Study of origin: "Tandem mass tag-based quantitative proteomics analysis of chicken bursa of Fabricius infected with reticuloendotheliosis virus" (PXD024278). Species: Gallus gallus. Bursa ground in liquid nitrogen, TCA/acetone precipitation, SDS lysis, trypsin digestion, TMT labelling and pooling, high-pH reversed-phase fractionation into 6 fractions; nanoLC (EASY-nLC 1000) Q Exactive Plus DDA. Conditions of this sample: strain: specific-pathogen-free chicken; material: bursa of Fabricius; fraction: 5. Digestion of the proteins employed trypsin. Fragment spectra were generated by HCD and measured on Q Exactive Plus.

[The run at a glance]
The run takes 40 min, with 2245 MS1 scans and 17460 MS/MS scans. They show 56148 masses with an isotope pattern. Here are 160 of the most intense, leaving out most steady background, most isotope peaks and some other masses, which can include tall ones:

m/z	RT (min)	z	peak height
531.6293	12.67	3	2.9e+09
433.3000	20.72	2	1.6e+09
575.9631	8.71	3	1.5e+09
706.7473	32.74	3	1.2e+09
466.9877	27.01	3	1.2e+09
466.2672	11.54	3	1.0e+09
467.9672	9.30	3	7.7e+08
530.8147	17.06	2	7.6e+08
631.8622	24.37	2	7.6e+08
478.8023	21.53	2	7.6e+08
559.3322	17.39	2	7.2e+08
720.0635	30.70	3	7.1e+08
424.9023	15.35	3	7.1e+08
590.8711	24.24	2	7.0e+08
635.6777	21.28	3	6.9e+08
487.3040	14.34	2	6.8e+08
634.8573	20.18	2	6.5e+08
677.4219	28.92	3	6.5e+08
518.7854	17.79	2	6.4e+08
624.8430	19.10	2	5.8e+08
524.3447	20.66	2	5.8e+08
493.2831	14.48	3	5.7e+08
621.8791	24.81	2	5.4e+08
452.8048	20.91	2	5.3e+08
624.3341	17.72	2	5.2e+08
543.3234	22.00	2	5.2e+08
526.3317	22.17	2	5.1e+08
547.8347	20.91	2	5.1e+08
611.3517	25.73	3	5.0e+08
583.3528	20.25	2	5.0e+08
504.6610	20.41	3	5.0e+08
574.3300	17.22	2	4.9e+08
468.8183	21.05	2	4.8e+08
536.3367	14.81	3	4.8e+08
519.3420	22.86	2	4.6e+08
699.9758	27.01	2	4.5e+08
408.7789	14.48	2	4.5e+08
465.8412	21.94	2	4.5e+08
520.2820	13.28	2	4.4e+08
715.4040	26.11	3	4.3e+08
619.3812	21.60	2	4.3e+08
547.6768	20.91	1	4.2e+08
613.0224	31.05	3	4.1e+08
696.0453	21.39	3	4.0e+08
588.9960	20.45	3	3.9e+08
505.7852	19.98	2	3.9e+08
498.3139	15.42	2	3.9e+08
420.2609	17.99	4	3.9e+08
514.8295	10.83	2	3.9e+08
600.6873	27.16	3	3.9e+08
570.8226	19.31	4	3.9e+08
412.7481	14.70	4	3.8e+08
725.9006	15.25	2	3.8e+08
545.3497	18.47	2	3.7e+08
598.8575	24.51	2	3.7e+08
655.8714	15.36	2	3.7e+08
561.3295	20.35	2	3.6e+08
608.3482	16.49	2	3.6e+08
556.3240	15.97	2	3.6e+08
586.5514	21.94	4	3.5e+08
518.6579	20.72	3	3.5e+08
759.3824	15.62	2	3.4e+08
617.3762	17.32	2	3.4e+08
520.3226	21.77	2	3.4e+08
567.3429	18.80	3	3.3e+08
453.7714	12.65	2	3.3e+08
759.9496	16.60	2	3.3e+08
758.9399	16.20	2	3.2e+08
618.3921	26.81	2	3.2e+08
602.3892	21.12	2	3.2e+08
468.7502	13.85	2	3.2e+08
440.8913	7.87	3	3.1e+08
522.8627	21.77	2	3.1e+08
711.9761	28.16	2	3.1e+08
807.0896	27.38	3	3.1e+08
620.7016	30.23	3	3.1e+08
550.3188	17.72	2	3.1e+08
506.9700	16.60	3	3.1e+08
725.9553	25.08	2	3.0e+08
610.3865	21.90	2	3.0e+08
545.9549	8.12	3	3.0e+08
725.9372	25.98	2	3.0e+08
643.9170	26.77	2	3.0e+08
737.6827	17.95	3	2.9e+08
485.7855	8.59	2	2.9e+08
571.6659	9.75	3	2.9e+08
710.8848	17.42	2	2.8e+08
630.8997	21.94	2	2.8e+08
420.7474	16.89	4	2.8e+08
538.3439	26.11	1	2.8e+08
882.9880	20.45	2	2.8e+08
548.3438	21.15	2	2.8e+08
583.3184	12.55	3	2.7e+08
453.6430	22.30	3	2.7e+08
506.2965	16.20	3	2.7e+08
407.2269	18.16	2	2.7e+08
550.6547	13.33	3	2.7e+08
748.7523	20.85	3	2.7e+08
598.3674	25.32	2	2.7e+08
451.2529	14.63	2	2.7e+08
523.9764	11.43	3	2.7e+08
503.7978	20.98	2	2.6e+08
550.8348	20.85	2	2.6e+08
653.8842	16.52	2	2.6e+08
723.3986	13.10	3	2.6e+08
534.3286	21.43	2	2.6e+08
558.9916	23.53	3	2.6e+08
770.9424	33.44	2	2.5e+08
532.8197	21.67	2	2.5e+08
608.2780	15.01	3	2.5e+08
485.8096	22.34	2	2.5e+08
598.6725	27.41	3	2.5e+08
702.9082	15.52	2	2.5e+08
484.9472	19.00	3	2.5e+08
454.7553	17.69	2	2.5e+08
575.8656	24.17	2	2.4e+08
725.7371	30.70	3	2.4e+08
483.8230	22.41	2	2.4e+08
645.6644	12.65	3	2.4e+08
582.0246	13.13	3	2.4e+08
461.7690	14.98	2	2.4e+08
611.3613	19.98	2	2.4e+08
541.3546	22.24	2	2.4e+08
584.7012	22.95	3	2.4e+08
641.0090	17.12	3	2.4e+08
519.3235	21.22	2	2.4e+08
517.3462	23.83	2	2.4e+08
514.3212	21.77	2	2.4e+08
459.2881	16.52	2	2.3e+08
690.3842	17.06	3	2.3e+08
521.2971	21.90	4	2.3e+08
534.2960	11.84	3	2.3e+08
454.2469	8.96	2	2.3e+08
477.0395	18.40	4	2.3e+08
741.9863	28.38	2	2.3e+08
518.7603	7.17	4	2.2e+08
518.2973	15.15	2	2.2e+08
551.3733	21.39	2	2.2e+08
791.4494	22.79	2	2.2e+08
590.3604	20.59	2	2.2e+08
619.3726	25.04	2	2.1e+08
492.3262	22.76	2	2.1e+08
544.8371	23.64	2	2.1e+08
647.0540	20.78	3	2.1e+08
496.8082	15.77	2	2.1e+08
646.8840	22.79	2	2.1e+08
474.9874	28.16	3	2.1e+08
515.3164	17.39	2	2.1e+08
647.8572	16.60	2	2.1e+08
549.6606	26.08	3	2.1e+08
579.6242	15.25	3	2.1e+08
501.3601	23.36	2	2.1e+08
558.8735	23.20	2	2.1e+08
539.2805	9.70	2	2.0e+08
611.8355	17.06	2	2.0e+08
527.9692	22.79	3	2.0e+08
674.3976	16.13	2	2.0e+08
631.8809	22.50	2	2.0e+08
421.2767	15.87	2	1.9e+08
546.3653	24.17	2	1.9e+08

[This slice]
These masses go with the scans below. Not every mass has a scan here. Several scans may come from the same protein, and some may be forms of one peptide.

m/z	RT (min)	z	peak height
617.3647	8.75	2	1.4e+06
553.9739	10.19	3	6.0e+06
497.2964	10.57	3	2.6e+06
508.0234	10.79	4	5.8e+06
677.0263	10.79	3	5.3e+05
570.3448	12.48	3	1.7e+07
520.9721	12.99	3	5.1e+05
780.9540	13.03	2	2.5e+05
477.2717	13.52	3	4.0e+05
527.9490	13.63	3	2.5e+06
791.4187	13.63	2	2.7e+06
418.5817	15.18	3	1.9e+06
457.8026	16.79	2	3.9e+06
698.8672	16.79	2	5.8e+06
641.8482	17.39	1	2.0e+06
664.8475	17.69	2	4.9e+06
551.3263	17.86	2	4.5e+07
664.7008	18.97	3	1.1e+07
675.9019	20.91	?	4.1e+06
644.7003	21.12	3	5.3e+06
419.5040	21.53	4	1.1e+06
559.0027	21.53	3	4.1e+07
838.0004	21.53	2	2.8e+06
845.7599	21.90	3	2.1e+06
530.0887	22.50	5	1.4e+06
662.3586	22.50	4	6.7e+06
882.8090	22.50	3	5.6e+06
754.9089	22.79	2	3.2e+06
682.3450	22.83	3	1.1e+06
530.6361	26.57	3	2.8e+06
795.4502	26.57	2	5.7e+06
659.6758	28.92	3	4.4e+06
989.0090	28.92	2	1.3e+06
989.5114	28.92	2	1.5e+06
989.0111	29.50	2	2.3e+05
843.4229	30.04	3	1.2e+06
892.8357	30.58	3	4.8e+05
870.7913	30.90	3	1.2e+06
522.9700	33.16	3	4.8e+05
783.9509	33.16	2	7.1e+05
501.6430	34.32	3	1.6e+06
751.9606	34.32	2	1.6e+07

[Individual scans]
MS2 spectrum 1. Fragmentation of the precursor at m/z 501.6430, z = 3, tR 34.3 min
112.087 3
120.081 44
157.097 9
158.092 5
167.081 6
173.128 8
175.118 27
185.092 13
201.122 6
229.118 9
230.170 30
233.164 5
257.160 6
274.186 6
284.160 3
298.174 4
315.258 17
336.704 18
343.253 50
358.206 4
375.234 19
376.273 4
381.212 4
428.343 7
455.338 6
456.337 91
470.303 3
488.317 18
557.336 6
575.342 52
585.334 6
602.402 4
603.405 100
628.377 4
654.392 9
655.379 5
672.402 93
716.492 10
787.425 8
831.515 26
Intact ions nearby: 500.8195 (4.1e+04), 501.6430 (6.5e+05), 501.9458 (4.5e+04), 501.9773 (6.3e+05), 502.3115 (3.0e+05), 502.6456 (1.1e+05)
Best candidate: [TMT6plex]-ILFIDPSLTVR
How sure: very strong
Ions assigned: y1 (175.12), y2 (274.19), y3 (375.23), y4 (488.32), y6 (672.40), y6 2+ (336.70), y7 (787.43), b1 (343.25), b2 (456.34), b3 (603.41), b4 (716.49), b5 (831.52), y1-NH3 (158.09), y2-NH3 (257.16), y3-NH3 (358.21), y4-H2O (470.30), y5-H2O (557.34), y6-H2O (654.39), y6-NH3 (655.38), a1 (315.26), a2 (428.34), internal-PS-CO (157.10), internal-PS-H2O (167.08), internal-SL-CO (173.13), internal-PS (185.09), internal-SL (201.12), internal-ID (229.12), internal-PSL (298.17), immonium R-NH3 (112.09), immonium F (120.08), cleaved tag (230.17)

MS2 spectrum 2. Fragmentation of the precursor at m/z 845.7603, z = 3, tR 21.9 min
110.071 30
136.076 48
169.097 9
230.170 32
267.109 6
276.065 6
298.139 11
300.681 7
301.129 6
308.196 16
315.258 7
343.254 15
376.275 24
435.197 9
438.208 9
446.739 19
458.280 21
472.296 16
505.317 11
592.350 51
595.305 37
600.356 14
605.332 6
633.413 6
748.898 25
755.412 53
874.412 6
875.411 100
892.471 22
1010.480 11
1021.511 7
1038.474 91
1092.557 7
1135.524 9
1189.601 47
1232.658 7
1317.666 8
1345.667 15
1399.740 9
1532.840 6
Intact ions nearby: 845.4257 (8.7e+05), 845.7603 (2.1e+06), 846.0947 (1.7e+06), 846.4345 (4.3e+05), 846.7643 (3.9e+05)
Best candidate: [TMT6plex]-IEQC[Carbamidomethyl]DYPPLPAEHYSEK[TMT6plex] as its M+1 isotope
How sure: very strong
Ions assigned: y1 (376.28), y2 (505.32), y3 (592.35), y4 (755.41), y5 (892.47), y5 2+ (446.74), y6 (1021.51), y7 (1092.56), y8 (1189.60), y8 2+ (595.31), y10 (1399.74), y11 2+ (748.90), b1 (343.25), b2 (472.30), b3 (600.36), b5 (875.41), b6 (1038.47), b7 (1135.52), b9 (1345.67), a1 (315.26), a6 (1010.48), a9 (1317.67), internal-PA (169.10), internal-EH (267.11), internal-C[Carbamidomethyl]D (276.07), internal-PAE (298.14), internal-HY (301.13), internal-PPL (308.20), internal-PAEH (435.20), internal-PPLPAE (605.33), immonium H (110.07), immonium Y (136.08), cleaved tag (230.17)

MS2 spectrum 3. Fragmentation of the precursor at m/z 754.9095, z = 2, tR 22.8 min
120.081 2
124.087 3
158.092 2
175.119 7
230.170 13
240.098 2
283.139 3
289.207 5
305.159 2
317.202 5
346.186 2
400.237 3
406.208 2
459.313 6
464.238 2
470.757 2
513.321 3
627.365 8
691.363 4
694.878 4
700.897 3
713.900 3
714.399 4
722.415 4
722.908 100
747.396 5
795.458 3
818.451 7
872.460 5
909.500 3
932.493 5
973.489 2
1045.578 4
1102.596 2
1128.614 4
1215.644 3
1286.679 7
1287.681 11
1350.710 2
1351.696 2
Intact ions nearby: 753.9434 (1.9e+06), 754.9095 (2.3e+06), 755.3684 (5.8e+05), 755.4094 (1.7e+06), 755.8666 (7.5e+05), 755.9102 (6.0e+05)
Best candidate: [TMT6plex]-SM[Oxidation]INPANITFR
How sure: very strong
Ions assigned: y1 (175.12), y7 (818.45), y8 (932.49), y9 (1045.58), b1 (317.20), b2 (464.24), b4 (691.36), b7 (973.49), y1-NH3 (158.09), y2-NH3 (305.16), y3-NH3 (406.21), y10-CH4SO (1128.61), b2-CH4SO (400.24), b3-CH4SO (513.32), b4-CH4SO (627.37), b6-CH4SO (795.46), b7-CH4SO (909.50), a1 (289.21), precursor-CH4SO 2+ (722.91), immonium F (120.08), cleaved tag (230.17)

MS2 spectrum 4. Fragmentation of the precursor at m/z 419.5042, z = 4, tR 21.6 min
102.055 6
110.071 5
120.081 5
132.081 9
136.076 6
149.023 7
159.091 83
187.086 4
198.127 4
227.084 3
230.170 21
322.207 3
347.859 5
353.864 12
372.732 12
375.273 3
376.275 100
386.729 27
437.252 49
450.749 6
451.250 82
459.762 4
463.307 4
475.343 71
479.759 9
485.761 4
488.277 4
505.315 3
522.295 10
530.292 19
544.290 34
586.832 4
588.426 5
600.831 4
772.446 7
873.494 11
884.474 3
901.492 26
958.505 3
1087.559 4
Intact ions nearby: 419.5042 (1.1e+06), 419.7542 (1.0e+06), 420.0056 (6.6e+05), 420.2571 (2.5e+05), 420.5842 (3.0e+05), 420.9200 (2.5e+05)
Best candidate: [TMT6plex]-RVTGEEWLVK[TMT6plex]
How sure: very strong
Ions assigned: y1 (376.28), y2 (475.34), y3 (588.43), b4 2+ (322.21), b5 (772.45), b5 2+ (386.73), b6 (901.49), b6 2+ (451.25), b7 2+ (544.29), b8 2+ (600.83), y8-H2O 2+ (586.83), b6-NH3 (884.47), a6 (873.49), immonium E (102.06), immonium W (159.09), cleaved tag (230.17)

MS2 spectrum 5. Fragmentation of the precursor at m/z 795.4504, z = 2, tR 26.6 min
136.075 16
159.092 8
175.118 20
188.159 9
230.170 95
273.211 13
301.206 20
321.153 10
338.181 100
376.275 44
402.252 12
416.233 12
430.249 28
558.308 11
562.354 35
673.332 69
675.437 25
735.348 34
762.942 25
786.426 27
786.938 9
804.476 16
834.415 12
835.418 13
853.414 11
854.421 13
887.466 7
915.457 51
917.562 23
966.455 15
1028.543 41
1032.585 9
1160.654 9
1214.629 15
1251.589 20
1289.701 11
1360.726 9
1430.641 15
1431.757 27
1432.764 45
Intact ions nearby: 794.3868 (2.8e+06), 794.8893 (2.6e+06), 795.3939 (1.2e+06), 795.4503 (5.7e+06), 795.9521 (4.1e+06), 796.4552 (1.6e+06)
Best candidate: [TMT6plex]-AEQDIELWK[TMT6plex]
How sure: very strong
Ions assigned: y1 (376.28), y2 (562.35), y3 (675.44), y4 (804.48), y5 (917.56), y6 (1032.59), y7 (1160.65), y8 (1289.70), b1 (301.21), b2 (430.25), b3 (558.31), b4 (673.33), b5 (786.43), b6 (915.46), b7 (1028.54), b8 (1214.63), a1 (273.21), a2 (402.25), a6 (887.47), precursor-NH3 2+ (786.94), immonium W (159.09), cleaved tag (230.17)

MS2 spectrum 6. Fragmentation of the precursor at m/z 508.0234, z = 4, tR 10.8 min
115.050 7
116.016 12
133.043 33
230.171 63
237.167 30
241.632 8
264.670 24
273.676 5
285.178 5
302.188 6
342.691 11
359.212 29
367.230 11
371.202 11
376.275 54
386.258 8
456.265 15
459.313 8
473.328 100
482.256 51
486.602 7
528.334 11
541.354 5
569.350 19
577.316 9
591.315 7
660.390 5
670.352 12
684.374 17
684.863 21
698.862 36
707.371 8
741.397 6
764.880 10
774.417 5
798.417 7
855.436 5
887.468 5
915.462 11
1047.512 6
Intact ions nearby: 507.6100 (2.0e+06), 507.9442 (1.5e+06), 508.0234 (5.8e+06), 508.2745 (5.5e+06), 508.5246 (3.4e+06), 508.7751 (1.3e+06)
Best candidate: [TMT6plex]-HDPSYRPVTGGC[Carbamidomethyl]PK[TMT6plex]
How sure: very strong
Ions assigned: y1 (376.28), y2 (473.33), y2 2+ (237.17), y12 2+ (774.42), b1 (367.23), b2 (482.26), b2 2+ (241.63), b8 2+ (591.32), b10 2+ (670.35), b11 2+ (698.86), internal-GG (115.05), immonium C(cam) (133.04), cleaved tag (230.17)

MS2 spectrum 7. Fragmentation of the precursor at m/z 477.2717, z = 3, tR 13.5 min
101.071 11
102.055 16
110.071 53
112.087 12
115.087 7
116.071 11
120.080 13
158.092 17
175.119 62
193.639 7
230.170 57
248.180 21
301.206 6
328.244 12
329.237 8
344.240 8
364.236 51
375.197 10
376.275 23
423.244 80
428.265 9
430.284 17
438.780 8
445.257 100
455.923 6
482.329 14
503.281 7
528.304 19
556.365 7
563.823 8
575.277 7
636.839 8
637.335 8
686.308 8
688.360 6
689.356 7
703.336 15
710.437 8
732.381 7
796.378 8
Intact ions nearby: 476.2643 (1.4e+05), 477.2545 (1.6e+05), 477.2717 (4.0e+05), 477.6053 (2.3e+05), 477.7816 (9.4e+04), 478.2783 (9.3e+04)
Best candidate: [TMT6plex]-RLLDQAEAER
How sure: very strong
Ions assigned: y1 (175.12), y3 (375.20), y5 (575.28), y6 (703.34), b1 2+ (193.64), b4 2+ (364.24), b5 2+ (428.27), b7 2+ (528.30), b8 2+ (563.82), y1-NH3 (158.09), y6-NH3 (686.31), b2-NH3 (482.33), b4-NH3 (710.44), immonium Q (101.07), immonium E (102.06), immonium R-NH3 (112.09), cleaved tag (230.17)

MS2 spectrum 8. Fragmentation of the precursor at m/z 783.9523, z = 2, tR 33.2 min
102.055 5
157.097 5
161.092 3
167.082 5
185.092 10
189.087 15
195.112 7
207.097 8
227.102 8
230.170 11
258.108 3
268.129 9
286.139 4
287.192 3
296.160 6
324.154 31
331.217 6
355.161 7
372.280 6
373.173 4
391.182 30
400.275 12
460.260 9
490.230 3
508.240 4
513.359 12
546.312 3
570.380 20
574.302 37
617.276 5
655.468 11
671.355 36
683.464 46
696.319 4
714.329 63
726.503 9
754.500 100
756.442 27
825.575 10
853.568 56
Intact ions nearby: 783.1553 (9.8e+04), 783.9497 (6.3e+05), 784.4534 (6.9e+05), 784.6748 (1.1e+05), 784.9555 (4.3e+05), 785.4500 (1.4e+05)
Best candidate: [TMT6plex]-GLLGLAVPPEPSTS
How sure: very strong
Ions assigned: y2 (207.10), y4 (391.18), y6 (617.28), y7 (714.33), b1 (287.19), b2 (400.28), b3 (513.36), b4 (570.38), b5 (683.46), b6 (754.50), b7 (853.57), y2-H2O (189.09), y4-H2O (373.17), y7-H2O (696.32), a2 (372.28), a5 (655.47), a6 (726.50), a7 (825.58), internal-PS-CO (157.10), internal-PS-H2O (167.08), internal-PS (185.09), internal-PP (195.11), internal-PE (227.10), internal-PST-H2O (268.13), internal-PST (286.14), internal-PPE (324.15), internal-PPEPS (508.24), immonium E (102.06), cleaved tag (230.17)

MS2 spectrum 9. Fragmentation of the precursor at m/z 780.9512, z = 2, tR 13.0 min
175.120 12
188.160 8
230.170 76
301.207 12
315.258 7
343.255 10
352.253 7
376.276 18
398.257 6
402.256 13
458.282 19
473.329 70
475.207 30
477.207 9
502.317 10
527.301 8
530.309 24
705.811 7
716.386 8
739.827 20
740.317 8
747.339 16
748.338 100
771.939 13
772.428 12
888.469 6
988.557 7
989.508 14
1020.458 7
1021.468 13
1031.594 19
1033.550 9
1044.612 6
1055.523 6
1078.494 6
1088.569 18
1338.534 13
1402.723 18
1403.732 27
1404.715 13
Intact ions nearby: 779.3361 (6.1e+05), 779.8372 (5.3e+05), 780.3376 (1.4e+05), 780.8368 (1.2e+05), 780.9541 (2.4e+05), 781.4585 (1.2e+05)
Best candidate: [TMT6plex]-ATQPSSSTVPK[TMT6plex]
How sure: strong
Ions assigned: y1 (376.28), y2 (473.33), y8 (1031.59), b1 (301.21), b2 (402.26), b3 (530.31), b7 (888.47), b8 (989.51), b9 (1088.57), a3 (502.32), precursor-H2O 2+ (771.94), precursor-NH3 2+ (772.43), cleaved tag (230.17)

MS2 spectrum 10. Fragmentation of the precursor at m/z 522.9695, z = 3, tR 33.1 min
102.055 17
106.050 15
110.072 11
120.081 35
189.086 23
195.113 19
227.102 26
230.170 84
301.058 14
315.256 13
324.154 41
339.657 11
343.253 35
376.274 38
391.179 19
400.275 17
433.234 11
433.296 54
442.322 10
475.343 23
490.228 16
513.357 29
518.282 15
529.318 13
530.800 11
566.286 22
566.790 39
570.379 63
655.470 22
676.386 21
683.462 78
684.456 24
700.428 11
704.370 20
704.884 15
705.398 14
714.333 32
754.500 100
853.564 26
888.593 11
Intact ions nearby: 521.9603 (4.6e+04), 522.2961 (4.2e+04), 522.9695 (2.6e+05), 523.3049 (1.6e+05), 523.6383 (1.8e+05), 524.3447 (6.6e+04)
The same neutral mass as scan 8, at another charge and at about the same time. Shared peaks include scan 8's b2, b3, b4, b5, b6, b7, y4 and y7.
Best candidate: [TMT6plex]-GLLGLAVPPEPSTS
How sure: very strong
Ions assigned: y1 (106.05), y4 (391.18), y7 (714.33), b2 (400.28), b3 (513.36), b4 (570.38), b5 (683.46), b6 (754.50), b7 (853.56), y2-H2O (189.09), a5 (655.47), internal-PPE (324.15), immonium E (102.06), cleaved tag (230.17)

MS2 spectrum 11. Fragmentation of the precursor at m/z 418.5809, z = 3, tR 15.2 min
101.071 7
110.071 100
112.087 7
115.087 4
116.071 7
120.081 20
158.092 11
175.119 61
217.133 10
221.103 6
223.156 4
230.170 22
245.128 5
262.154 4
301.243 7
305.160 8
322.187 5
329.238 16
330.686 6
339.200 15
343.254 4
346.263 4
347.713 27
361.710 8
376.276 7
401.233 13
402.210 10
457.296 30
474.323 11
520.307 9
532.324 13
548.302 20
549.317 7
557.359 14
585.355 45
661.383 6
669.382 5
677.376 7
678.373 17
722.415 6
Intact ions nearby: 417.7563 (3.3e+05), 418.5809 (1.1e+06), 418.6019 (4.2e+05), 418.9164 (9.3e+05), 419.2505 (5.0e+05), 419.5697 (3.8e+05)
Best candidate: [TMT6plex]-VQQHIPFR
How sure: very strong
Ions assigned: y1 (175.12), y2 (322.19), y4 (532.32), y5 (669.38), b1 (329.24), b2 (457.30), b3 (585.36), b4 (722.42), b4 2+ (361.71), y1-NH3 (158.09), y2-NH3 (305.16), y3-NH3 (402.21), a1 (301.24), a3 (557.36), internal-PF-CO (217.13), internal-PF (245.13), immonium Q (101.07), immonium H (110.07), immonium R-NH3 (112.09), immonium F (120.08), cleaved tag (230.17)

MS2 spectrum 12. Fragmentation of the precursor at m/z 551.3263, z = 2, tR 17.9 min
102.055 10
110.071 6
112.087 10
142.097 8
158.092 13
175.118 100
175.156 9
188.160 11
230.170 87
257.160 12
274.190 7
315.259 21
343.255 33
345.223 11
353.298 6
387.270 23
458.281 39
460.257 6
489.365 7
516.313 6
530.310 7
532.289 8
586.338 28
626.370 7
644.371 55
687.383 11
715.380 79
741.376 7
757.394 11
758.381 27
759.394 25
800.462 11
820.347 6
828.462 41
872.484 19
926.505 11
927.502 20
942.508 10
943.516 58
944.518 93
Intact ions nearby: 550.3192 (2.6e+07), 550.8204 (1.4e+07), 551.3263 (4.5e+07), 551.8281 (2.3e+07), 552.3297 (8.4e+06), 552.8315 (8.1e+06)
Best candidate: [TMT6plex]-LDQEIVR
How sure: very strong
Ions assigned: y1 (175.12), y2 (274.19), y3 (387.27), y4 (516.31), y5 (644.37), y6 (759.39), b1 (343.26), b2 (458.28), b3 (586.34), b4 (715.38), b5 (828.46), y1-NH3 (158.09), y2-NH3 (257.16), a1 (315.26), a4 (687.38), immonium E (102.06), immonium R-NH3 (112.09), cleaved tag (230.17)

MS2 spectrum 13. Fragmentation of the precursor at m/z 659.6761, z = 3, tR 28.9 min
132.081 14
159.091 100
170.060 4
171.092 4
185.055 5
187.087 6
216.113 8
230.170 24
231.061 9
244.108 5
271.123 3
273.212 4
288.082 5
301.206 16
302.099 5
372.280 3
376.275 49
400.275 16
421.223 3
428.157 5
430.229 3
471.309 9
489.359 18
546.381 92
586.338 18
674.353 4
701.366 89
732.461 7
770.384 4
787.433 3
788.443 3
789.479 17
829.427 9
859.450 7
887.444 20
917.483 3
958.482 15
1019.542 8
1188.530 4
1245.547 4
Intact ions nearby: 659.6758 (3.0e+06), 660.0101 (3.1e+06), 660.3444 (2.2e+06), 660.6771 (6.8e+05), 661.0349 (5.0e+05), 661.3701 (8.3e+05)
Best candidate: [TMT6plex]-AVADDWAN[Deamidated]DGWGLK[TMT6plex]
How sure: strong
Ions assigned: y1 (376.28), y2 (489.36), y3 (546.38), y4 (732.46), y5 (789.48), y7 (1019.54), b1 (301.21), b2 (400.28), b3 (471.31), b4 (586.34), b5 (701.37), b6 (887.44), b7 (958.48), b9 (1188.53), b10 (1245.55), a1 (273.21), a2 (372.28), a6 (859.45), internal-GW-CO (216.11), internal-DD (231.06), internal-GW (244.11), internal-N[Deamidated]DG (288.08), internal-ADD (302.10), immonium W (159.09), cleaved tag (230.17)

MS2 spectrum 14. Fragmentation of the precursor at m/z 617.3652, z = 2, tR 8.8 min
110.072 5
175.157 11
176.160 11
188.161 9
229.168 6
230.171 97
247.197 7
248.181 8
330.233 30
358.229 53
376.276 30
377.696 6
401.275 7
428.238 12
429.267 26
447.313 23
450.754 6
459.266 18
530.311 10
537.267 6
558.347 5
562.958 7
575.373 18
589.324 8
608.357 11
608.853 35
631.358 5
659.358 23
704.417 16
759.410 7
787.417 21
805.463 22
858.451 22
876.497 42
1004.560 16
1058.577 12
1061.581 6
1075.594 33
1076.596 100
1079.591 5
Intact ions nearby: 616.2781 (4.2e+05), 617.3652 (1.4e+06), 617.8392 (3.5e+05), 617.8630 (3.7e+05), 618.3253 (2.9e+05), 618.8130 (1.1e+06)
Best candidate: [TMT6plex]-QATEQAK[TMT6plex]
How sure: very strong
Ions assigned: y1 (376.28), y2 (447.31), y3 (575.37), y4 (704.42), y5 (805.46), y6 (876.50), b1 (358.23), b2 (429.27), b3 (530.31), b4 (659.36), b5 (787.42), b6 (858.45), y3-NH3 (558.35), a1 (330.23), a2 (401.28), a4 (631.36), precursor-H2O 2+ (608.36), precursor-NH3 2+ (608.85), cleaved tag (230.17)

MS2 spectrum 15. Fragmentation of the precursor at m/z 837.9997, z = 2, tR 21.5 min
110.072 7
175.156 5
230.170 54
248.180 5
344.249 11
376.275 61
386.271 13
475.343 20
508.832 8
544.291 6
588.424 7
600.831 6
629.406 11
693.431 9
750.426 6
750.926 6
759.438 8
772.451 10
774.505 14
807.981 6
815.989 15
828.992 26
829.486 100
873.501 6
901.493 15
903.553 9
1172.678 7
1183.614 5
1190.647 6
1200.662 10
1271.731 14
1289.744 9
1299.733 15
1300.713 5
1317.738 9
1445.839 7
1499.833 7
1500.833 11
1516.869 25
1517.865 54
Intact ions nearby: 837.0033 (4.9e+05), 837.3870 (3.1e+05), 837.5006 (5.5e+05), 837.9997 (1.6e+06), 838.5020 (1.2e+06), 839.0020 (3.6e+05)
Same neutral mass as scan 4, at another charge and at about the same time. Recurring here: scan 4's b5, b6, b7 2+, b8 2+, y1, y2 and y3.
Best candidate: [TMT6plex]-RVTGEEWLVK[TMT6plex]
How sure: very strong
Ions assigned: y1 (376.28), y2 (475.34), y3 (588.42), y4 (774.51), y5 (903.55), y8 (1190.65), y9 (1289.74), b1 (386.27), b5 (772.45), b6 (901.49), b7 2+ (544.29), b8 (1200.66), b8 2+ (600.83), b9 (1299.73), y9-H2O (1271.73), b8-NH3 (1183.61), a6 (873.50), precursor-H2O 2+ (828.99), precursor-NH3 2+ (829.49), cleaved tag (230.17)

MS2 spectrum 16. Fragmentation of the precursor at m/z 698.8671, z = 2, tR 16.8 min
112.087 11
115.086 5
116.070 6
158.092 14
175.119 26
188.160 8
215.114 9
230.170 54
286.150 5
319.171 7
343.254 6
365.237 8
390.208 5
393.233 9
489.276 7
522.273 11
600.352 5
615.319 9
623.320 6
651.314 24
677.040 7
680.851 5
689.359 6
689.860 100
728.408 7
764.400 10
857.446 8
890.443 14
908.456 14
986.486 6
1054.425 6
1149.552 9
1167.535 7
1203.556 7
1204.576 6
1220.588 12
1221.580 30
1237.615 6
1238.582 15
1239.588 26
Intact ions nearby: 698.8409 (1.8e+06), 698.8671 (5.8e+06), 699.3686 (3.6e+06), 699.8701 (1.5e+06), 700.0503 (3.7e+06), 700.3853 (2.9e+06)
Best candidate: [TMT6plex]-YEELQTTAGR
How sure: very strong
Ions assigned: y1 (175.12), b1 (393.23), b2 (522.27), b3 (651.31), b4 (764.40), y1-NH3 (158.09), y2-NH3 (215.11), y3-NH3 (286.15), y6-H2O (615.32), y7-H2O (728.41), y8-H2O (857.45), y9-H2O (986.49), a1 (365.24), a3 (623.32), precursor-H2O 2+ (689.86), immonium R-NH3 (112.09), cleaved tag (230.17)

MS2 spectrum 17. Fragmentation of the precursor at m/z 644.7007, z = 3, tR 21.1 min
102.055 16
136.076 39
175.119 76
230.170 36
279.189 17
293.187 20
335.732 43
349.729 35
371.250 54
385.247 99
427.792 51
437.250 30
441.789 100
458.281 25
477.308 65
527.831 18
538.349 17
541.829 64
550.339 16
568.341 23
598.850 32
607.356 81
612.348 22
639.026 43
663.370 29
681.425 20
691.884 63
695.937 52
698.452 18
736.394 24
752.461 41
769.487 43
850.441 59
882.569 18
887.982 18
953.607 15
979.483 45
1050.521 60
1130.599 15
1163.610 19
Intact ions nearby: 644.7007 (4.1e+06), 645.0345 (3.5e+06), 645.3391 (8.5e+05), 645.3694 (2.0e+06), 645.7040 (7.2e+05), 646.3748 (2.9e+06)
Best candidate: [TMT6plex]-RQALALAENEGIYVR
How sure: very strong
Ions assigned: y1 (175.12), y3 (437.25), y4 (550.34), y5 (607.36), y6 (736.39), y7 (850.44), y8 (979.48), y9 (1050.52), y10 (1163.61), b3 2+ (293.19), b4 (698.45), b4 2+ (349.73), b5 (769.49), b5 2+ (385.25), b6 (882.57), b6 2+ (441.79), b7 (953.61), b7 2+ (477.31), b8 2+ (541.83), b9 2+ (598.85), b10 2+ (663.37), b11 2+ (691.88), b3-NH3 (568.34), b4-NH3 (681.43), b5-NH3 (752.46), precursor-NH3 3+ (639.03), immonium E (102.06), immonium Y (136.08), cleaved tag (230.17)

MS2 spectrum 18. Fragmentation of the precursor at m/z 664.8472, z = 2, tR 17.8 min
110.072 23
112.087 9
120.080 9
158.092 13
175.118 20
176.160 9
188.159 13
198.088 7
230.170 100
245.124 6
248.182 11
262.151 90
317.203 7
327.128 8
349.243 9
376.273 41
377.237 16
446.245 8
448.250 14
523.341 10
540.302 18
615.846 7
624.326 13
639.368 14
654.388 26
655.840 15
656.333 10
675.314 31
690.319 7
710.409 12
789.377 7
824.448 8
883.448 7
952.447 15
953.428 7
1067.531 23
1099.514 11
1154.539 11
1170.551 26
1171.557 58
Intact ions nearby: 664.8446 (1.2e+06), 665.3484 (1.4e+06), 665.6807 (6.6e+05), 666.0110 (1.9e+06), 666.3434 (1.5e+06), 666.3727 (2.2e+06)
Best candidate: [TMT6plex]-FYVANAGDSR
How sure: strong
Ions assigned: y1 (175.12), y2 (262.15), y7 (690.32), y8 (789.38), y9 (952.45), b1 (377.24), b2 (540.30), b3 (639.37), b4 (710.41), b5 (824.45), b8 (1067.53), y1-NH3 (158.09), y2-NH3 (245.12), a1 (349.24), precursor-H2O 2+ (655.84), precursor-NH3 2+ (656.33), immonium R-NH3 (112.09), immonium F (120.08), cleaved tag (230.17)

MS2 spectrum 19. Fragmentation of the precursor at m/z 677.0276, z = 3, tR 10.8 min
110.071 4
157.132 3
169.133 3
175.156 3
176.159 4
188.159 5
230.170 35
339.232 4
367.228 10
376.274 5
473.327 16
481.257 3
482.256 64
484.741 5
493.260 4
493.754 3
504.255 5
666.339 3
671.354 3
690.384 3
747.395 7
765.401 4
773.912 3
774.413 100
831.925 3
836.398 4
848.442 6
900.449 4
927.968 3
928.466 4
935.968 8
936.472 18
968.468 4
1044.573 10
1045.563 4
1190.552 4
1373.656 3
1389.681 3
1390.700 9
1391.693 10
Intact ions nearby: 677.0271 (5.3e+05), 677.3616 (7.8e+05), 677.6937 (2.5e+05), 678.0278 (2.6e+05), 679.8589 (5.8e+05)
Same neutral mass as scan 6, at another charge and at about the same time. Shared peaks include scan 6's b1, b2, y1, y2 and y12 2+.
Best candidate: [TMT6plex]-HDPSYRPVTGGC[Carbamidomethyl]PK[TMT6plex]
How sure: very strong
Ions assigned: y1 (376.27), y2 (473.33), y4 (690.38), y5 (747.40), y6 (848.44), y8 (1044.57), y12 2+ (774.41), y13 2+ (831.93), b1 (367.23), b2 (482.26), b4 (666.34), b6 2+ (493.26), y12-H2O 2+ (765.40), b6-NH3 (968.47), b6-NH3 2+ (484.74), a1 (339.23), precursor-NH3 3+ (671.35), internal-PSYR (504.26), immonium H (110.07), cleaved tag (230.17)

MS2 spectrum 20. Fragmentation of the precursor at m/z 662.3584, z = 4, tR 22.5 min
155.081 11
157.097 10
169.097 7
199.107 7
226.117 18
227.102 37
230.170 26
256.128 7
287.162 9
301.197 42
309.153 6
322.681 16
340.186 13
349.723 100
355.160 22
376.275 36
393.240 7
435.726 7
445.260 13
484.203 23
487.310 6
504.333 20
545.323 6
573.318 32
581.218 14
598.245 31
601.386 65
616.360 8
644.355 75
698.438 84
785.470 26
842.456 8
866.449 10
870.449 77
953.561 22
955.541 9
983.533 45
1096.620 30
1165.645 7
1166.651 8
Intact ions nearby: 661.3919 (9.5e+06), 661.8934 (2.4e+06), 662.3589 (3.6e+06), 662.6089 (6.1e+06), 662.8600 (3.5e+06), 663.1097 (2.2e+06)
Best candidate: [TMT6plex]-SQQAPEILPGAEENPASPPQK[TMT6plex]
How sure: very strong
Ions assigned: y1 (376.28), y2 (504.33), y3 (601.39), y3 2+ (301.20), y4 (698.44), y4 2+ (349.72), y5 (785.47), y5 2+ (393.24), y7 (953.56), b2 (445.26), b3 (573.32), b4 (644.36), b6 (870.45), b7 (983.53), b8 (1096.62), y2-NH3 (487.31), a3 (545.32), a4 (616.36), a6 (842.46), a7 (955.54), internal-PG (155.08), internal-AP (169.10), internal-PE-CO (199.11), internal-PQ (226.12), internal-PE (227.10), internal-PAS (256.13), internal-PEI (340.19), internal-PGAE (355.16), internal-PGAEE (484.20), internal-PGAEEN (598.25), cleaved tag (230.17)

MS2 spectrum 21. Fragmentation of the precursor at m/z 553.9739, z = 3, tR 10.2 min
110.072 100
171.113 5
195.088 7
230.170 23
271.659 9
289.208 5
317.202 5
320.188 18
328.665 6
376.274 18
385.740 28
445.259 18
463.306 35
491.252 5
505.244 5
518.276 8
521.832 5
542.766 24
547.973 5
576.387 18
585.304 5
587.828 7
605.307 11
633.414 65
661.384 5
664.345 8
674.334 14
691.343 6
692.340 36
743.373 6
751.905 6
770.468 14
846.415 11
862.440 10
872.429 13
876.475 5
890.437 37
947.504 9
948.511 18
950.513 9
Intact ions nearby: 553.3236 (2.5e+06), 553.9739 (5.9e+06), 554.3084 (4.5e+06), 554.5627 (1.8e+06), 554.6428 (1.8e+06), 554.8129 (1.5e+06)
Best candidate: [TMT6plex]-SNSSSPTHGISK[TMT6plex]
How sure: very strong
Ions assigned: y1 (376.27), y2 (463.31), y3 (576.39), y4 (633.41), y5 (770.47), y5 2+ (385.74), b1 (317.20), b3 (518.28), b4 (605.31), b5 (692.34), b7 (890.44), b9 2+ (542.77), b5-H2O (674.33), b7-H2O (872.43), b8-H2O 2+ (505.24), a1 (289.21), a5 (664.35), a7 (862.44), precursor-H2O 3+ (547.97), internal-GI (171.11), internal-HG (195.09), immonium H (110.07), cleaved tag (230.17)

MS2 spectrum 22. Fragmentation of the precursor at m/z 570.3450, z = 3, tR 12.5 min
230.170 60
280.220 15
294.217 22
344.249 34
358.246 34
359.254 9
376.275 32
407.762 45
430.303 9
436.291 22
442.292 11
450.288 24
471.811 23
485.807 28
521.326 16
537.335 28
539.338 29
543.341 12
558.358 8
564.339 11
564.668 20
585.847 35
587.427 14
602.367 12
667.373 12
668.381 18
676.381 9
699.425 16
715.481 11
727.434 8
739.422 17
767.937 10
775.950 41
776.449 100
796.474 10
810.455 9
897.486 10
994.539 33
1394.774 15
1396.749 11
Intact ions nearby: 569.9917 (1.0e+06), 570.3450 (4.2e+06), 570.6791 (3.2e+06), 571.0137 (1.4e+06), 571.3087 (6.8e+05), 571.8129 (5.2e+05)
Best candidate: [TMT6plex]-K[TMT6plex]QPSAAEYK[TMT6plex]
How sure: very strong
Ions assigned: y1 (376.28), y2 (539.34), y3 (668.38), y4 (739.42), y5 (810.46), y6 (897.49), y7 (994.54), b1 (587.43), b1 2+ (294.22), b2 (715.48), b2 2+ (358.25), b4 2+ (450.29), b5 2+ (485.81), b6 2+ (521.33), b7 2+ (585.85), b8 2+ (667.37), precursor-H2O 3+ (564.34), precursor-NH3 3+ (564.67), cleaved tag (230.17)

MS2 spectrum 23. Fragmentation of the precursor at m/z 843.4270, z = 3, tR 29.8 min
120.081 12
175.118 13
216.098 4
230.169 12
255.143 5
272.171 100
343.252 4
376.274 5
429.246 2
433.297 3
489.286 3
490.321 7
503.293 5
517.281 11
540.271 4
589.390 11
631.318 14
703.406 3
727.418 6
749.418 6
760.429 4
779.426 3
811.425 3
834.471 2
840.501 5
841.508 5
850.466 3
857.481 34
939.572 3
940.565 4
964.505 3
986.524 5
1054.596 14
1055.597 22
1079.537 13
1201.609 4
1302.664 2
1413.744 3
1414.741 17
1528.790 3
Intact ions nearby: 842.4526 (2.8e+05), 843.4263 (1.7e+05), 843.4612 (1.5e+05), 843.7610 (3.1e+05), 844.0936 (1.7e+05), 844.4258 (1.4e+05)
Best candidate: [TMT6plex]-LFVC[Carbamidomethyl]TNDFTSQEPGSLSLQR
How sure: very strong
Ions assigned: y1 (175.12), y4 (503.29), y6 (703.41), y7 (760.43), y8 (857.48), y8 2+ (429.25), y9 (986.52), y11 (1201.61), y12 (1302.66), b1 (343.25), b2 (490.32), b3 (589.39), b4 (749.42), b5 (850.47), b6 (964.51), b7 (1079.54), immonium F (120.08), cleaved tag (230.17)

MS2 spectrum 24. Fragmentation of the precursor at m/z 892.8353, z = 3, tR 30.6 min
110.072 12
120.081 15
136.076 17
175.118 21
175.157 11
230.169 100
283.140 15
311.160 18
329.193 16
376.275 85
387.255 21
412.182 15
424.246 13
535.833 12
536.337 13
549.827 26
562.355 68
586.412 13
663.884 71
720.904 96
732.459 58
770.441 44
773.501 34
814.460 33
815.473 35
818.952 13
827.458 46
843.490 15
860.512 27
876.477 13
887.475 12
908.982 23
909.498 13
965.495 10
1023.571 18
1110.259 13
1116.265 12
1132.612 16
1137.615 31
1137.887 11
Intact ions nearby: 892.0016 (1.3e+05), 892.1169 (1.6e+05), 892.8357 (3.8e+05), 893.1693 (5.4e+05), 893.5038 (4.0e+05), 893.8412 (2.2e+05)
Best candidate: [TMT6plex]-WK[TMT6plex]PPMIDNVNYQGIWK[TMT6plex]
How sure: very strong
Ions assigned: y1 (376.28), y2 (562.36), y4 (732.46), y5 (860.51), y6 (1023.57), y7 (1137.62), b2 (773.50), b2 2+ (387.26), b5 2+ (549.83), b7 2+ (663.88), b8 2+ (720.90), b9 2+ (770.44), b10 2+ (827.46), b11 2+ (908.98), y5-NH3 (843.49), b10-NH3 2+ (818.95), immonium Y (136.08), cleaved tag (230.17)

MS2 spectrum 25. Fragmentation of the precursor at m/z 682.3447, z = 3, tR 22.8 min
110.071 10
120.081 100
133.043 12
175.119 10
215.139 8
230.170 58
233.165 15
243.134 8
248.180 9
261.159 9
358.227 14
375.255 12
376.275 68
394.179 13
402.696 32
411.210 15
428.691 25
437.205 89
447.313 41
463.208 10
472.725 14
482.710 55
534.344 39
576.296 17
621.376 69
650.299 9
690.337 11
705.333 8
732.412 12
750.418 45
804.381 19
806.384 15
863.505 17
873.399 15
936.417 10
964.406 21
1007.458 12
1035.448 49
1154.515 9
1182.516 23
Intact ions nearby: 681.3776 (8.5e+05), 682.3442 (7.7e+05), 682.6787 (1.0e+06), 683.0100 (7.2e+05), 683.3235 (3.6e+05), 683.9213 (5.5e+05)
Best candidate: [TMT6plex]-QW[Dioxidation]NNC[Carbamidomethyl]AFLESSAK[TMT6plex]
How sure: strong
Ions assigned: y1 (376.28), y2 (447.31), y3 (534.34), y4 (621.38), y5 (750.42), y6 (863.51), b1 (358.23), b2 (576.30), b3 (690.34), b4 (804.38), b5 (964.41), b6 (1035.45), b7 (1182.52), y5-H2O (732.41), a5 (936.42), a6 (1007.46), a7 (1154.52), internal-LE-CO (215.14), internal-FL-CO (233.17), internal-LE (243.13), internal-FL (261.16), immonium F (120.08), immonium C(cam) (133.04), cleaved tag (230.17)

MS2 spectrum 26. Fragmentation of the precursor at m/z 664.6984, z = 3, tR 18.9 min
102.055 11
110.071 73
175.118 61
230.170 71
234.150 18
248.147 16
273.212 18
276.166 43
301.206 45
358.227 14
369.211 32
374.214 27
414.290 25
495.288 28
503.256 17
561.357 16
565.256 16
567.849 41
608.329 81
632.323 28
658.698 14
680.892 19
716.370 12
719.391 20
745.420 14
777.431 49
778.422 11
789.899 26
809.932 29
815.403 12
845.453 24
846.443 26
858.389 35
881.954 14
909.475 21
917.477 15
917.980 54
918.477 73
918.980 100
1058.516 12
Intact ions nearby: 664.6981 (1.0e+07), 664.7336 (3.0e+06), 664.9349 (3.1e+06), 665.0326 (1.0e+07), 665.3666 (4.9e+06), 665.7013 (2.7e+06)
Best candidate: [TMT6plex]-ALFTDK[TMT6plex]PEEEAQR
How sure: very strong
Ions assigned: y1 (175.12), y3 (374.21), y4 (503.26), y7 (858.39), y8 2+ (608.33), y10 2+ (716.37), y11 2+ (789.90), y12 2+ (846.44), b1 (301.21), b2 (414.29), b3 (561.36), b5 (777.43), b6 2+ (567.85), b8 2+ (680.89), b9 2+ (745.42), b10 2+ (809.93), b11 2+ (845.45), b12 2+ (909.48), a1 (273.21), precursor-H2O 3+ (658.70), immonium E (102.06), cleaved tag (230.17)

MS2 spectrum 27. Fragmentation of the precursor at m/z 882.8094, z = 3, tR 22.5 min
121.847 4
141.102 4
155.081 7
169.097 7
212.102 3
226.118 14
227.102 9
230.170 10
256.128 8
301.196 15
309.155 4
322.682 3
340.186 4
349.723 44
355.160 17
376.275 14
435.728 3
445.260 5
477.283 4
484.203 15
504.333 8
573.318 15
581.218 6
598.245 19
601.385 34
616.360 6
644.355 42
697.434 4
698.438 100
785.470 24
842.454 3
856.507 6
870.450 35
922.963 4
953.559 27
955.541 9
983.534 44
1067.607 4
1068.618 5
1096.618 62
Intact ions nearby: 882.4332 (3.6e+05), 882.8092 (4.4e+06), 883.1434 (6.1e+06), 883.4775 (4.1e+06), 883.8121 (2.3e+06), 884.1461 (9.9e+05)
The same neutral mass as scan 20, in a different charge state and at about the same time. The peaks in common include scan 20's y1, y2, y3, y3 2+, y4, y4 2+, y5 and y7.
Best candidate: [TMT6plex]-SQQAPEILPGAEENPASPPQK[TMT6plex]
How sure: very strong
Ions assigned: y1 (376.28), y2 (504.33), y3 (601.39), y3 2+ (301.20), y4 (698.44), y4 2+ (349.72), y5 (785.47), y6 (856.51), y7 (953.56), y7 2+ (477.28), y8 (1067.61), b2 (445.26), b3 (573.32), b4 (644.36), b6 (870.45), b7 (983.53), b8 (1096.62), a4 (616.36), a6 (842.45), a7 (955.54), a8 (1068.62), internal-AP-CO (141.10), internal-PG (155.08), internal-AP (169.10), internal-NP (212.10), internal-PQ (226.12), internal-PE (227.10), internal-PAS (256.13), internal-PEI (340.19), internal-PGAE (355.16), internal-PGAEE (484.20), internal-PGAEEN (598.25), cleaved tag (230.17)

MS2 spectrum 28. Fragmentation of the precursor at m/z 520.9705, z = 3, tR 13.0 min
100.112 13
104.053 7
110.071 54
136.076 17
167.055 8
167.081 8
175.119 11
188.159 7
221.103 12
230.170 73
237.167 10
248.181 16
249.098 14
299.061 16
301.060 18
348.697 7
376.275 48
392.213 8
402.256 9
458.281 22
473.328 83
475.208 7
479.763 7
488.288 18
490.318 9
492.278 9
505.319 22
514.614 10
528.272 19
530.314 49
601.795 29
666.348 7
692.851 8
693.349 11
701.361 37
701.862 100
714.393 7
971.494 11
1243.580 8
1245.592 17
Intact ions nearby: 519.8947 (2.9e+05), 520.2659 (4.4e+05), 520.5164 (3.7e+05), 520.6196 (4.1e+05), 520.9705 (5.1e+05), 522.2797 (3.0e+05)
The same neutral mass as scan 9, in a different charge state and at about the same time. The peaks in common include that scan's b2, b3, y1 and y2.
Best candidate: [TMT6plex]-ATQPSSSTVPK[TMT6plex]
How sure: moderate
Ions assigned: y1 (376.28), y2 (473.33), y2 2+ (237.17), b2 (402.26), b3 (530.31), b5 (714.39), b8-H2O (971.49), cleaved tag (230.17)

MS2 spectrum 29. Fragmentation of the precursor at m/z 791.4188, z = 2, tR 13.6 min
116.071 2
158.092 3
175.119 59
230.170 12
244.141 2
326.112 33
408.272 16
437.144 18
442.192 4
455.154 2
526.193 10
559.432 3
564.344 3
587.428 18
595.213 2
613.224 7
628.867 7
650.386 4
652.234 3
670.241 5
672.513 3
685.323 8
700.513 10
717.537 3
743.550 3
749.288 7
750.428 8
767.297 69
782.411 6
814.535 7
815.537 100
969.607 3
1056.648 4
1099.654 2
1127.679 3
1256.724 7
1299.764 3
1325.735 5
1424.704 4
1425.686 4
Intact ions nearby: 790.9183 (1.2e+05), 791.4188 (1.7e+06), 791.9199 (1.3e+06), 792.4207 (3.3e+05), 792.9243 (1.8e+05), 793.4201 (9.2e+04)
Best candidate: [TMT6plex]-K[TMT6plex]LDPGSAEC[Trioxidation]R
How sure: strong
Ions assigned: y1 (175.12), y2 (326.11), y3 (455.15), y4 (526.19), y5 (613.22), y6 (670.24), y7 (767.30), b1 (587.43), b2 (700.51), b3 (815.54), b5 (969.61), b6 (1056.65), b7 (1127.68), b7 2+ (564.34), b8 (1256.72), b8 2+ (628.87), y1-NH3 (158.09), y3-H2O (437.14), y5-H2O (595.21), y6-H2O (652.23), y7-H2O (749.29), a1 (559.43), a2 (672.51), precursor-H2O 2+ (782.41), internal-PGSAE (442.19), cleaved tag (230.17)

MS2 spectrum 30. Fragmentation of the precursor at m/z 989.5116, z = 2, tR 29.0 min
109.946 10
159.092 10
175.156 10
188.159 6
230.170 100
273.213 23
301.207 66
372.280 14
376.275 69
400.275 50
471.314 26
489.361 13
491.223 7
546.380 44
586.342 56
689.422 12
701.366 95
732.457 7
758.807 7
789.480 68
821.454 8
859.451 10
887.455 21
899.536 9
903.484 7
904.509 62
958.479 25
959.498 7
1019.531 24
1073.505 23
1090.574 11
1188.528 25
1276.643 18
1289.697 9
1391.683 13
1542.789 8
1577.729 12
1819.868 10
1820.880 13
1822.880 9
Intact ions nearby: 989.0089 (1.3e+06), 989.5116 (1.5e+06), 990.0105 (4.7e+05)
Best candidate: [TMT6plex]-AVADDWAN[Deamidated]DGWGLK[TMT6plex] as its M+1 isotope
How sure: strong
Ions assigned: y1 (376.28), y2 (489.36), y3 (546.38), y4 (732.46), y5 (789.48), y6 (904.51), y7 (1019.53), y8 (1090.57), y9 (1276.64), y10 (1391.68), y12 (1577.73), b1 (301.21), b2 (400.28), b3 (471.31), b4 (586.34), b5 (701.37), b6 (887.46), b7 (958.48), b8 (1073.51), b9 (1188.53), a1 (273.21), a2 (372.28), a6 (859.45), immonium W (159.09), cleaved tag (230.17)

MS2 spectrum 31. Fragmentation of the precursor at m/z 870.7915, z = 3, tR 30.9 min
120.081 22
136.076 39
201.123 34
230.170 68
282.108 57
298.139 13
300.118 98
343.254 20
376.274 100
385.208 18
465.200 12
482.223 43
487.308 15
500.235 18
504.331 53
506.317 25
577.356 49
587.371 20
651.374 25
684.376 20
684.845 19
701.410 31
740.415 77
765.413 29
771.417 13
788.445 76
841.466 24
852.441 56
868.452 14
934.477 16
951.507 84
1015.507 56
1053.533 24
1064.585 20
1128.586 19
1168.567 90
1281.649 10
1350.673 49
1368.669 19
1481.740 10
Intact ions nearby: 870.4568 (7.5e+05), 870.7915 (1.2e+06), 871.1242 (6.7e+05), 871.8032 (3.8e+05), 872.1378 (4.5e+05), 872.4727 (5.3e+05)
Best candidate: [TMT6plex]-LYAYEPSDISLLYSNM[Oxidation]QK[TMT6plex] as its M+1 isotope
How sure: very strong
Ions assigned: y1 (376.27), y2 (504.33), y3 (651.37), y4 (765.41), y5 (852.44), y6 (1015.51), y7 (1128.59), b1 (343.25), b2 (506.32), b3 (577.36), b4 (740.42), b7 (1053.53), b8 (1168.57), b9 (1281.65), b10 (1368.67), y2-NH3 (487.31), y3-CH4SO (587.37), y4-CH4SO (701.41), y5-CH4SO (788.45), y6-CH4SO (951.51), y7-CH4SO (1064.59), b10-H2O (1350.67), internal-IS (201.12), internal-PSD-H2O (282.11), internal-PSD (300.12), internal-PSDIS (500.24), immonium Y (136.08), cleaved tag (230.17)

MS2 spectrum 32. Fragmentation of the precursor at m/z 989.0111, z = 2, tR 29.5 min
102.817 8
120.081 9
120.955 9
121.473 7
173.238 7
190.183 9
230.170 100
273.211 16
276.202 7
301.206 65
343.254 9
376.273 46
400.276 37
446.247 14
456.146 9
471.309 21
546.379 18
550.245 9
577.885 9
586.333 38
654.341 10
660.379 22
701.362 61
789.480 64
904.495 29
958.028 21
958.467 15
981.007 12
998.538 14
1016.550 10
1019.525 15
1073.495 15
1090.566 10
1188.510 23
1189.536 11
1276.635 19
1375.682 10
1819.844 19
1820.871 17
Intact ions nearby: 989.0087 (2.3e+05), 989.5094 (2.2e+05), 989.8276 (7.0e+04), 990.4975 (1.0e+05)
The same neutral mass as scan 13, at another charge. The peaks in common include scan 13's b4, b5, b7, b9, y1, y3, y5 and y7.
Best candidate: [TMT6plex]-AVADDWAN[Deamidated]DGWGLK[TMT6plex]
How sure: very strong
Ions assigned: y1 (376.27), y3 (546.38), y5 (789.48), y6 (904.50), y7 (1019.53), y8 (1090.57), y9 (1276.64), b1 (301.21), b2 (400.28), b3 (471.31), b4 (586.33), b5 (701.36), b7 (958.47), b8 (1073.50), b9 (1188.51), a1 (273.21), cleaved tag (230.17)

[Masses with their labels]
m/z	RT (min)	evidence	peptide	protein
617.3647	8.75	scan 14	[TMT6plex]-QATEQAK[TMT6plex]	Eukaryotic translation elongation factor 1 gamma (A0A8V0X0T8)
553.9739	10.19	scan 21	[TMT6plex]-SNSSSPTHGISK[TMT6plex]	FMNL1
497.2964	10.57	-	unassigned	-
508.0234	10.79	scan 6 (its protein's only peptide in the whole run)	[TMT6plex]-HDPSYRPVTGGC[Carbamidomethyl]PK[TMT6plex]	LY75 (rests on one peptide)
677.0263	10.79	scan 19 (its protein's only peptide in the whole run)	[TMT6plex]-HDPSYRPVTGGC[Carbamidomethyl]PK[TMT6plex]	LY75 (rests on one peptide)
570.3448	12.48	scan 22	[TMT6plex]-K[TMT6plex]QPSAAEYK[TMT6plex]	CANX
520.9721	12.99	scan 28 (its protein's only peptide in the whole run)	[TMT6plex]-ATQPSSSTVPK[TMT6plex] (uncertain)	ERG, if the peptide is right (rests on one peptide)
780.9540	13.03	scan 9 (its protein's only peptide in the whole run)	[TMT6plex]-ATQPSSSTVPK[TMT6plex]	ERG (rests on one peptide)
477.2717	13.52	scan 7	[TMT6plex]-RLLDQAEAER	MVP
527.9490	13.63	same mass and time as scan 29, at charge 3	[TMT6plex]-K[TMT6plex]LDPGSAEC[Trioxidation]R	Eukaryotic translation elongation factor 1 gamma (A0A8V0X0T8)
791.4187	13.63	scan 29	[TMT6plex]-K[TMT6plex]LDPGSAEC[Trioxidation]R	Eukaryotic translation elongation factor 1 gamma (A0A8V0X0T8)
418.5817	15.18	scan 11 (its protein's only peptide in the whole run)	[TMT6plex]-VQQHIPFR	KIF20B (rests on one peptide)
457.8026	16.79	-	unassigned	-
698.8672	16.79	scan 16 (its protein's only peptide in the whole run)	[TMT6plex]-YEELQTTAGR	a variant or close relative of KRT75L1 (rests on one peptide)
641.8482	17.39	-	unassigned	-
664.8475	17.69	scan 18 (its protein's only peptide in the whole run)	[TMT6plex]-FYVANAGDSR	a variant or close relative of PPM1H (rests on one peptide)
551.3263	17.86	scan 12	[TMT6plex]-LDQEIVR	TRIM39.2
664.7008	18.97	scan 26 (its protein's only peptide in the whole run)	[TMT6plex]-ALFTDK[TMT6plex]PEEEAQR	CES1L1 (rests on one peptide)
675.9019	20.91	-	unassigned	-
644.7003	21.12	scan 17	[TMT6plex]-RQALALAENEGIYVR	MVP
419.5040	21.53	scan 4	[TMT6plex]-RVTGEEWLVK[TMT6plex]	MVP
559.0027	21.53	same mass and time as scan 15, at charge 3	[TMT6plex]-RVTGEEWLVK[TMT6plex]	MVP
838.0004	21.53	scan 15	[TMT6plex]-RVTGEEWLVK[TMT6plex]	MVP
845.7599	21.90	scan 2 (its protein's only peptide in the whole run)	[TMT6plex]-IEQC[Carbamidomethyl]DYPPLPAEHYSEK[TMT6plex] as its M+1 isotope	NEK6 (rests on one peptide)
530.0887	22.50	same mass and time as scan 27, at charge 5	[TMT6plex]-SQQAPEILPGAEENPASPPQK[TMT6plex]	TRIM39.2
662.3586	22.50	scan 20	[TMT6plex]-SQQAPEILPGAEENPASPPQK[TMT6plex]	TRIM39.2
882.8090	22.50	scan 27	[TMT6plex]-SQQAPEILPGAEENPASPPQK[TMT6plex]	TRIM39.2
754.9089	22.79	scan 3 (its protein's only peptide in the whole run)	[TMT6plex]-SM[Oxidation]INPANITFR	LYPLA1 (rests on one peptide)
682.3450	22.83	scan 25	[TMT6plex]-QW[Dioxidation]NNC[Carbamidomethyl]AFLESSAK[TMT6plex]	RAP1B
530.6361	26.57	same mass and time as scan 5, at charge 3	[TMT6plex]-AEQDIELWK[TMT6plex]	FMNL1
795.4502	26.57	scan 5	[TMT6plex]-AEQDIELWK[TMT6plex]	FMNL1
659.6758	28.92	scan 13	[TMT6plex]-AVADDWAN[Deamidated]DGWGLK[TMT6plex]	CANX
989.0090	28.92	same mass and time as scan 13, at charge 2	[TMT6plex]-AVADDWAN[Deamidated]DGWGLK[TMT6plex]	CANX
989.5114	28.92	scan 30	[TMT6plex]-AVADDWAN[Deamidated]DGWGLK[TMT6plex] as its M+1 isotope	CANX
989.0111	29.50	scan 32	[TMT6plex]-AVADDWAN[Deamidated]DGWGLK[TMT6plex]	CANX
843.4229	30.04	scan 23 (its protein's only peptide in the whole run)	[TMT6plex]-LFVC[Carbamidomethyl]TNDFTSQEPGSLSLQR	DNMBP (rests on one peptide)
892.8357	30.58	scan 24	[TMT6plex]-WK[TMT6plex]PPMIDNVNYQGIWK[TMT6plex]	CANX
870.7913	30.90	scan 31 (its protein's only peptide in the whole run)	[TMT6plex]-LYAYEPSDISLLYSNM[Oxidation]QK[TMT6plex] as its M+1 isotope	AGR2 (rests on one peptide)
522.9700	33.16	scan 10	[TMT6plex]-GLLGLAVPPEPSTS	MVP
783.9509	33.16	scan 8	[TMT6plex]-GLLGLAVPPEPSTS	MVP
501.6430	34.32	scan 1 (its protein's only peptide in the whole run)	[TMT6plex]-ILFIDPSLTVR	AGR2 (rests on one peptide)
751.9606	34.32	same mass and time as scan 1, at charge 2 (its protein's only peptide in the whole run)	[TMT6plex]-ILFIDPSLTVR	AGR2 (rests on one peptide)

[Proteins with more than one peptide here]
- Scans 1 and 31: 2 peptides of Anterior gradient 2, protein disulphide isomerase family member (AGR2, E1C937). These scans cover residues 125-135 and 146-163 of its 172 residues.
- Scans 4, 7, 8, 10, 15 and 17: 4 peptides of Major vault protein (MVP, Q5ZMI4). These scans cover residues 188-197, 376-390, 681-690 and 836-849 of its 849 residues.
- Scans 5 and 21: 2 peptides of Formin like 1 (FMNL1, A0A8V0ZV84). These scans cover residues 290-301 and 1095-1103 of its 1197 residues.
- Scans 12, 20 and 27: 2 peptides of Tripartite motif containing 39.2, MHCB region (TRIM39.2, A0A8V0XI42). These scans cover residues 204-210 and 262-282 of its 465 residues.
- Scans 13, 22, 24, 30 and 32: 3 peptides of Calnexin (CANX, A0A8V0YS98). These scans cover residues 384-399, 446-459 and 508-516 of its 599 residues.
- Scans 14 and 29: 2 peptides of Eukaryotic translation elongation factor 1 gamma (A0A8V0X0T8). These scans cover residues 213-219 and 492-501 of its 528 residues.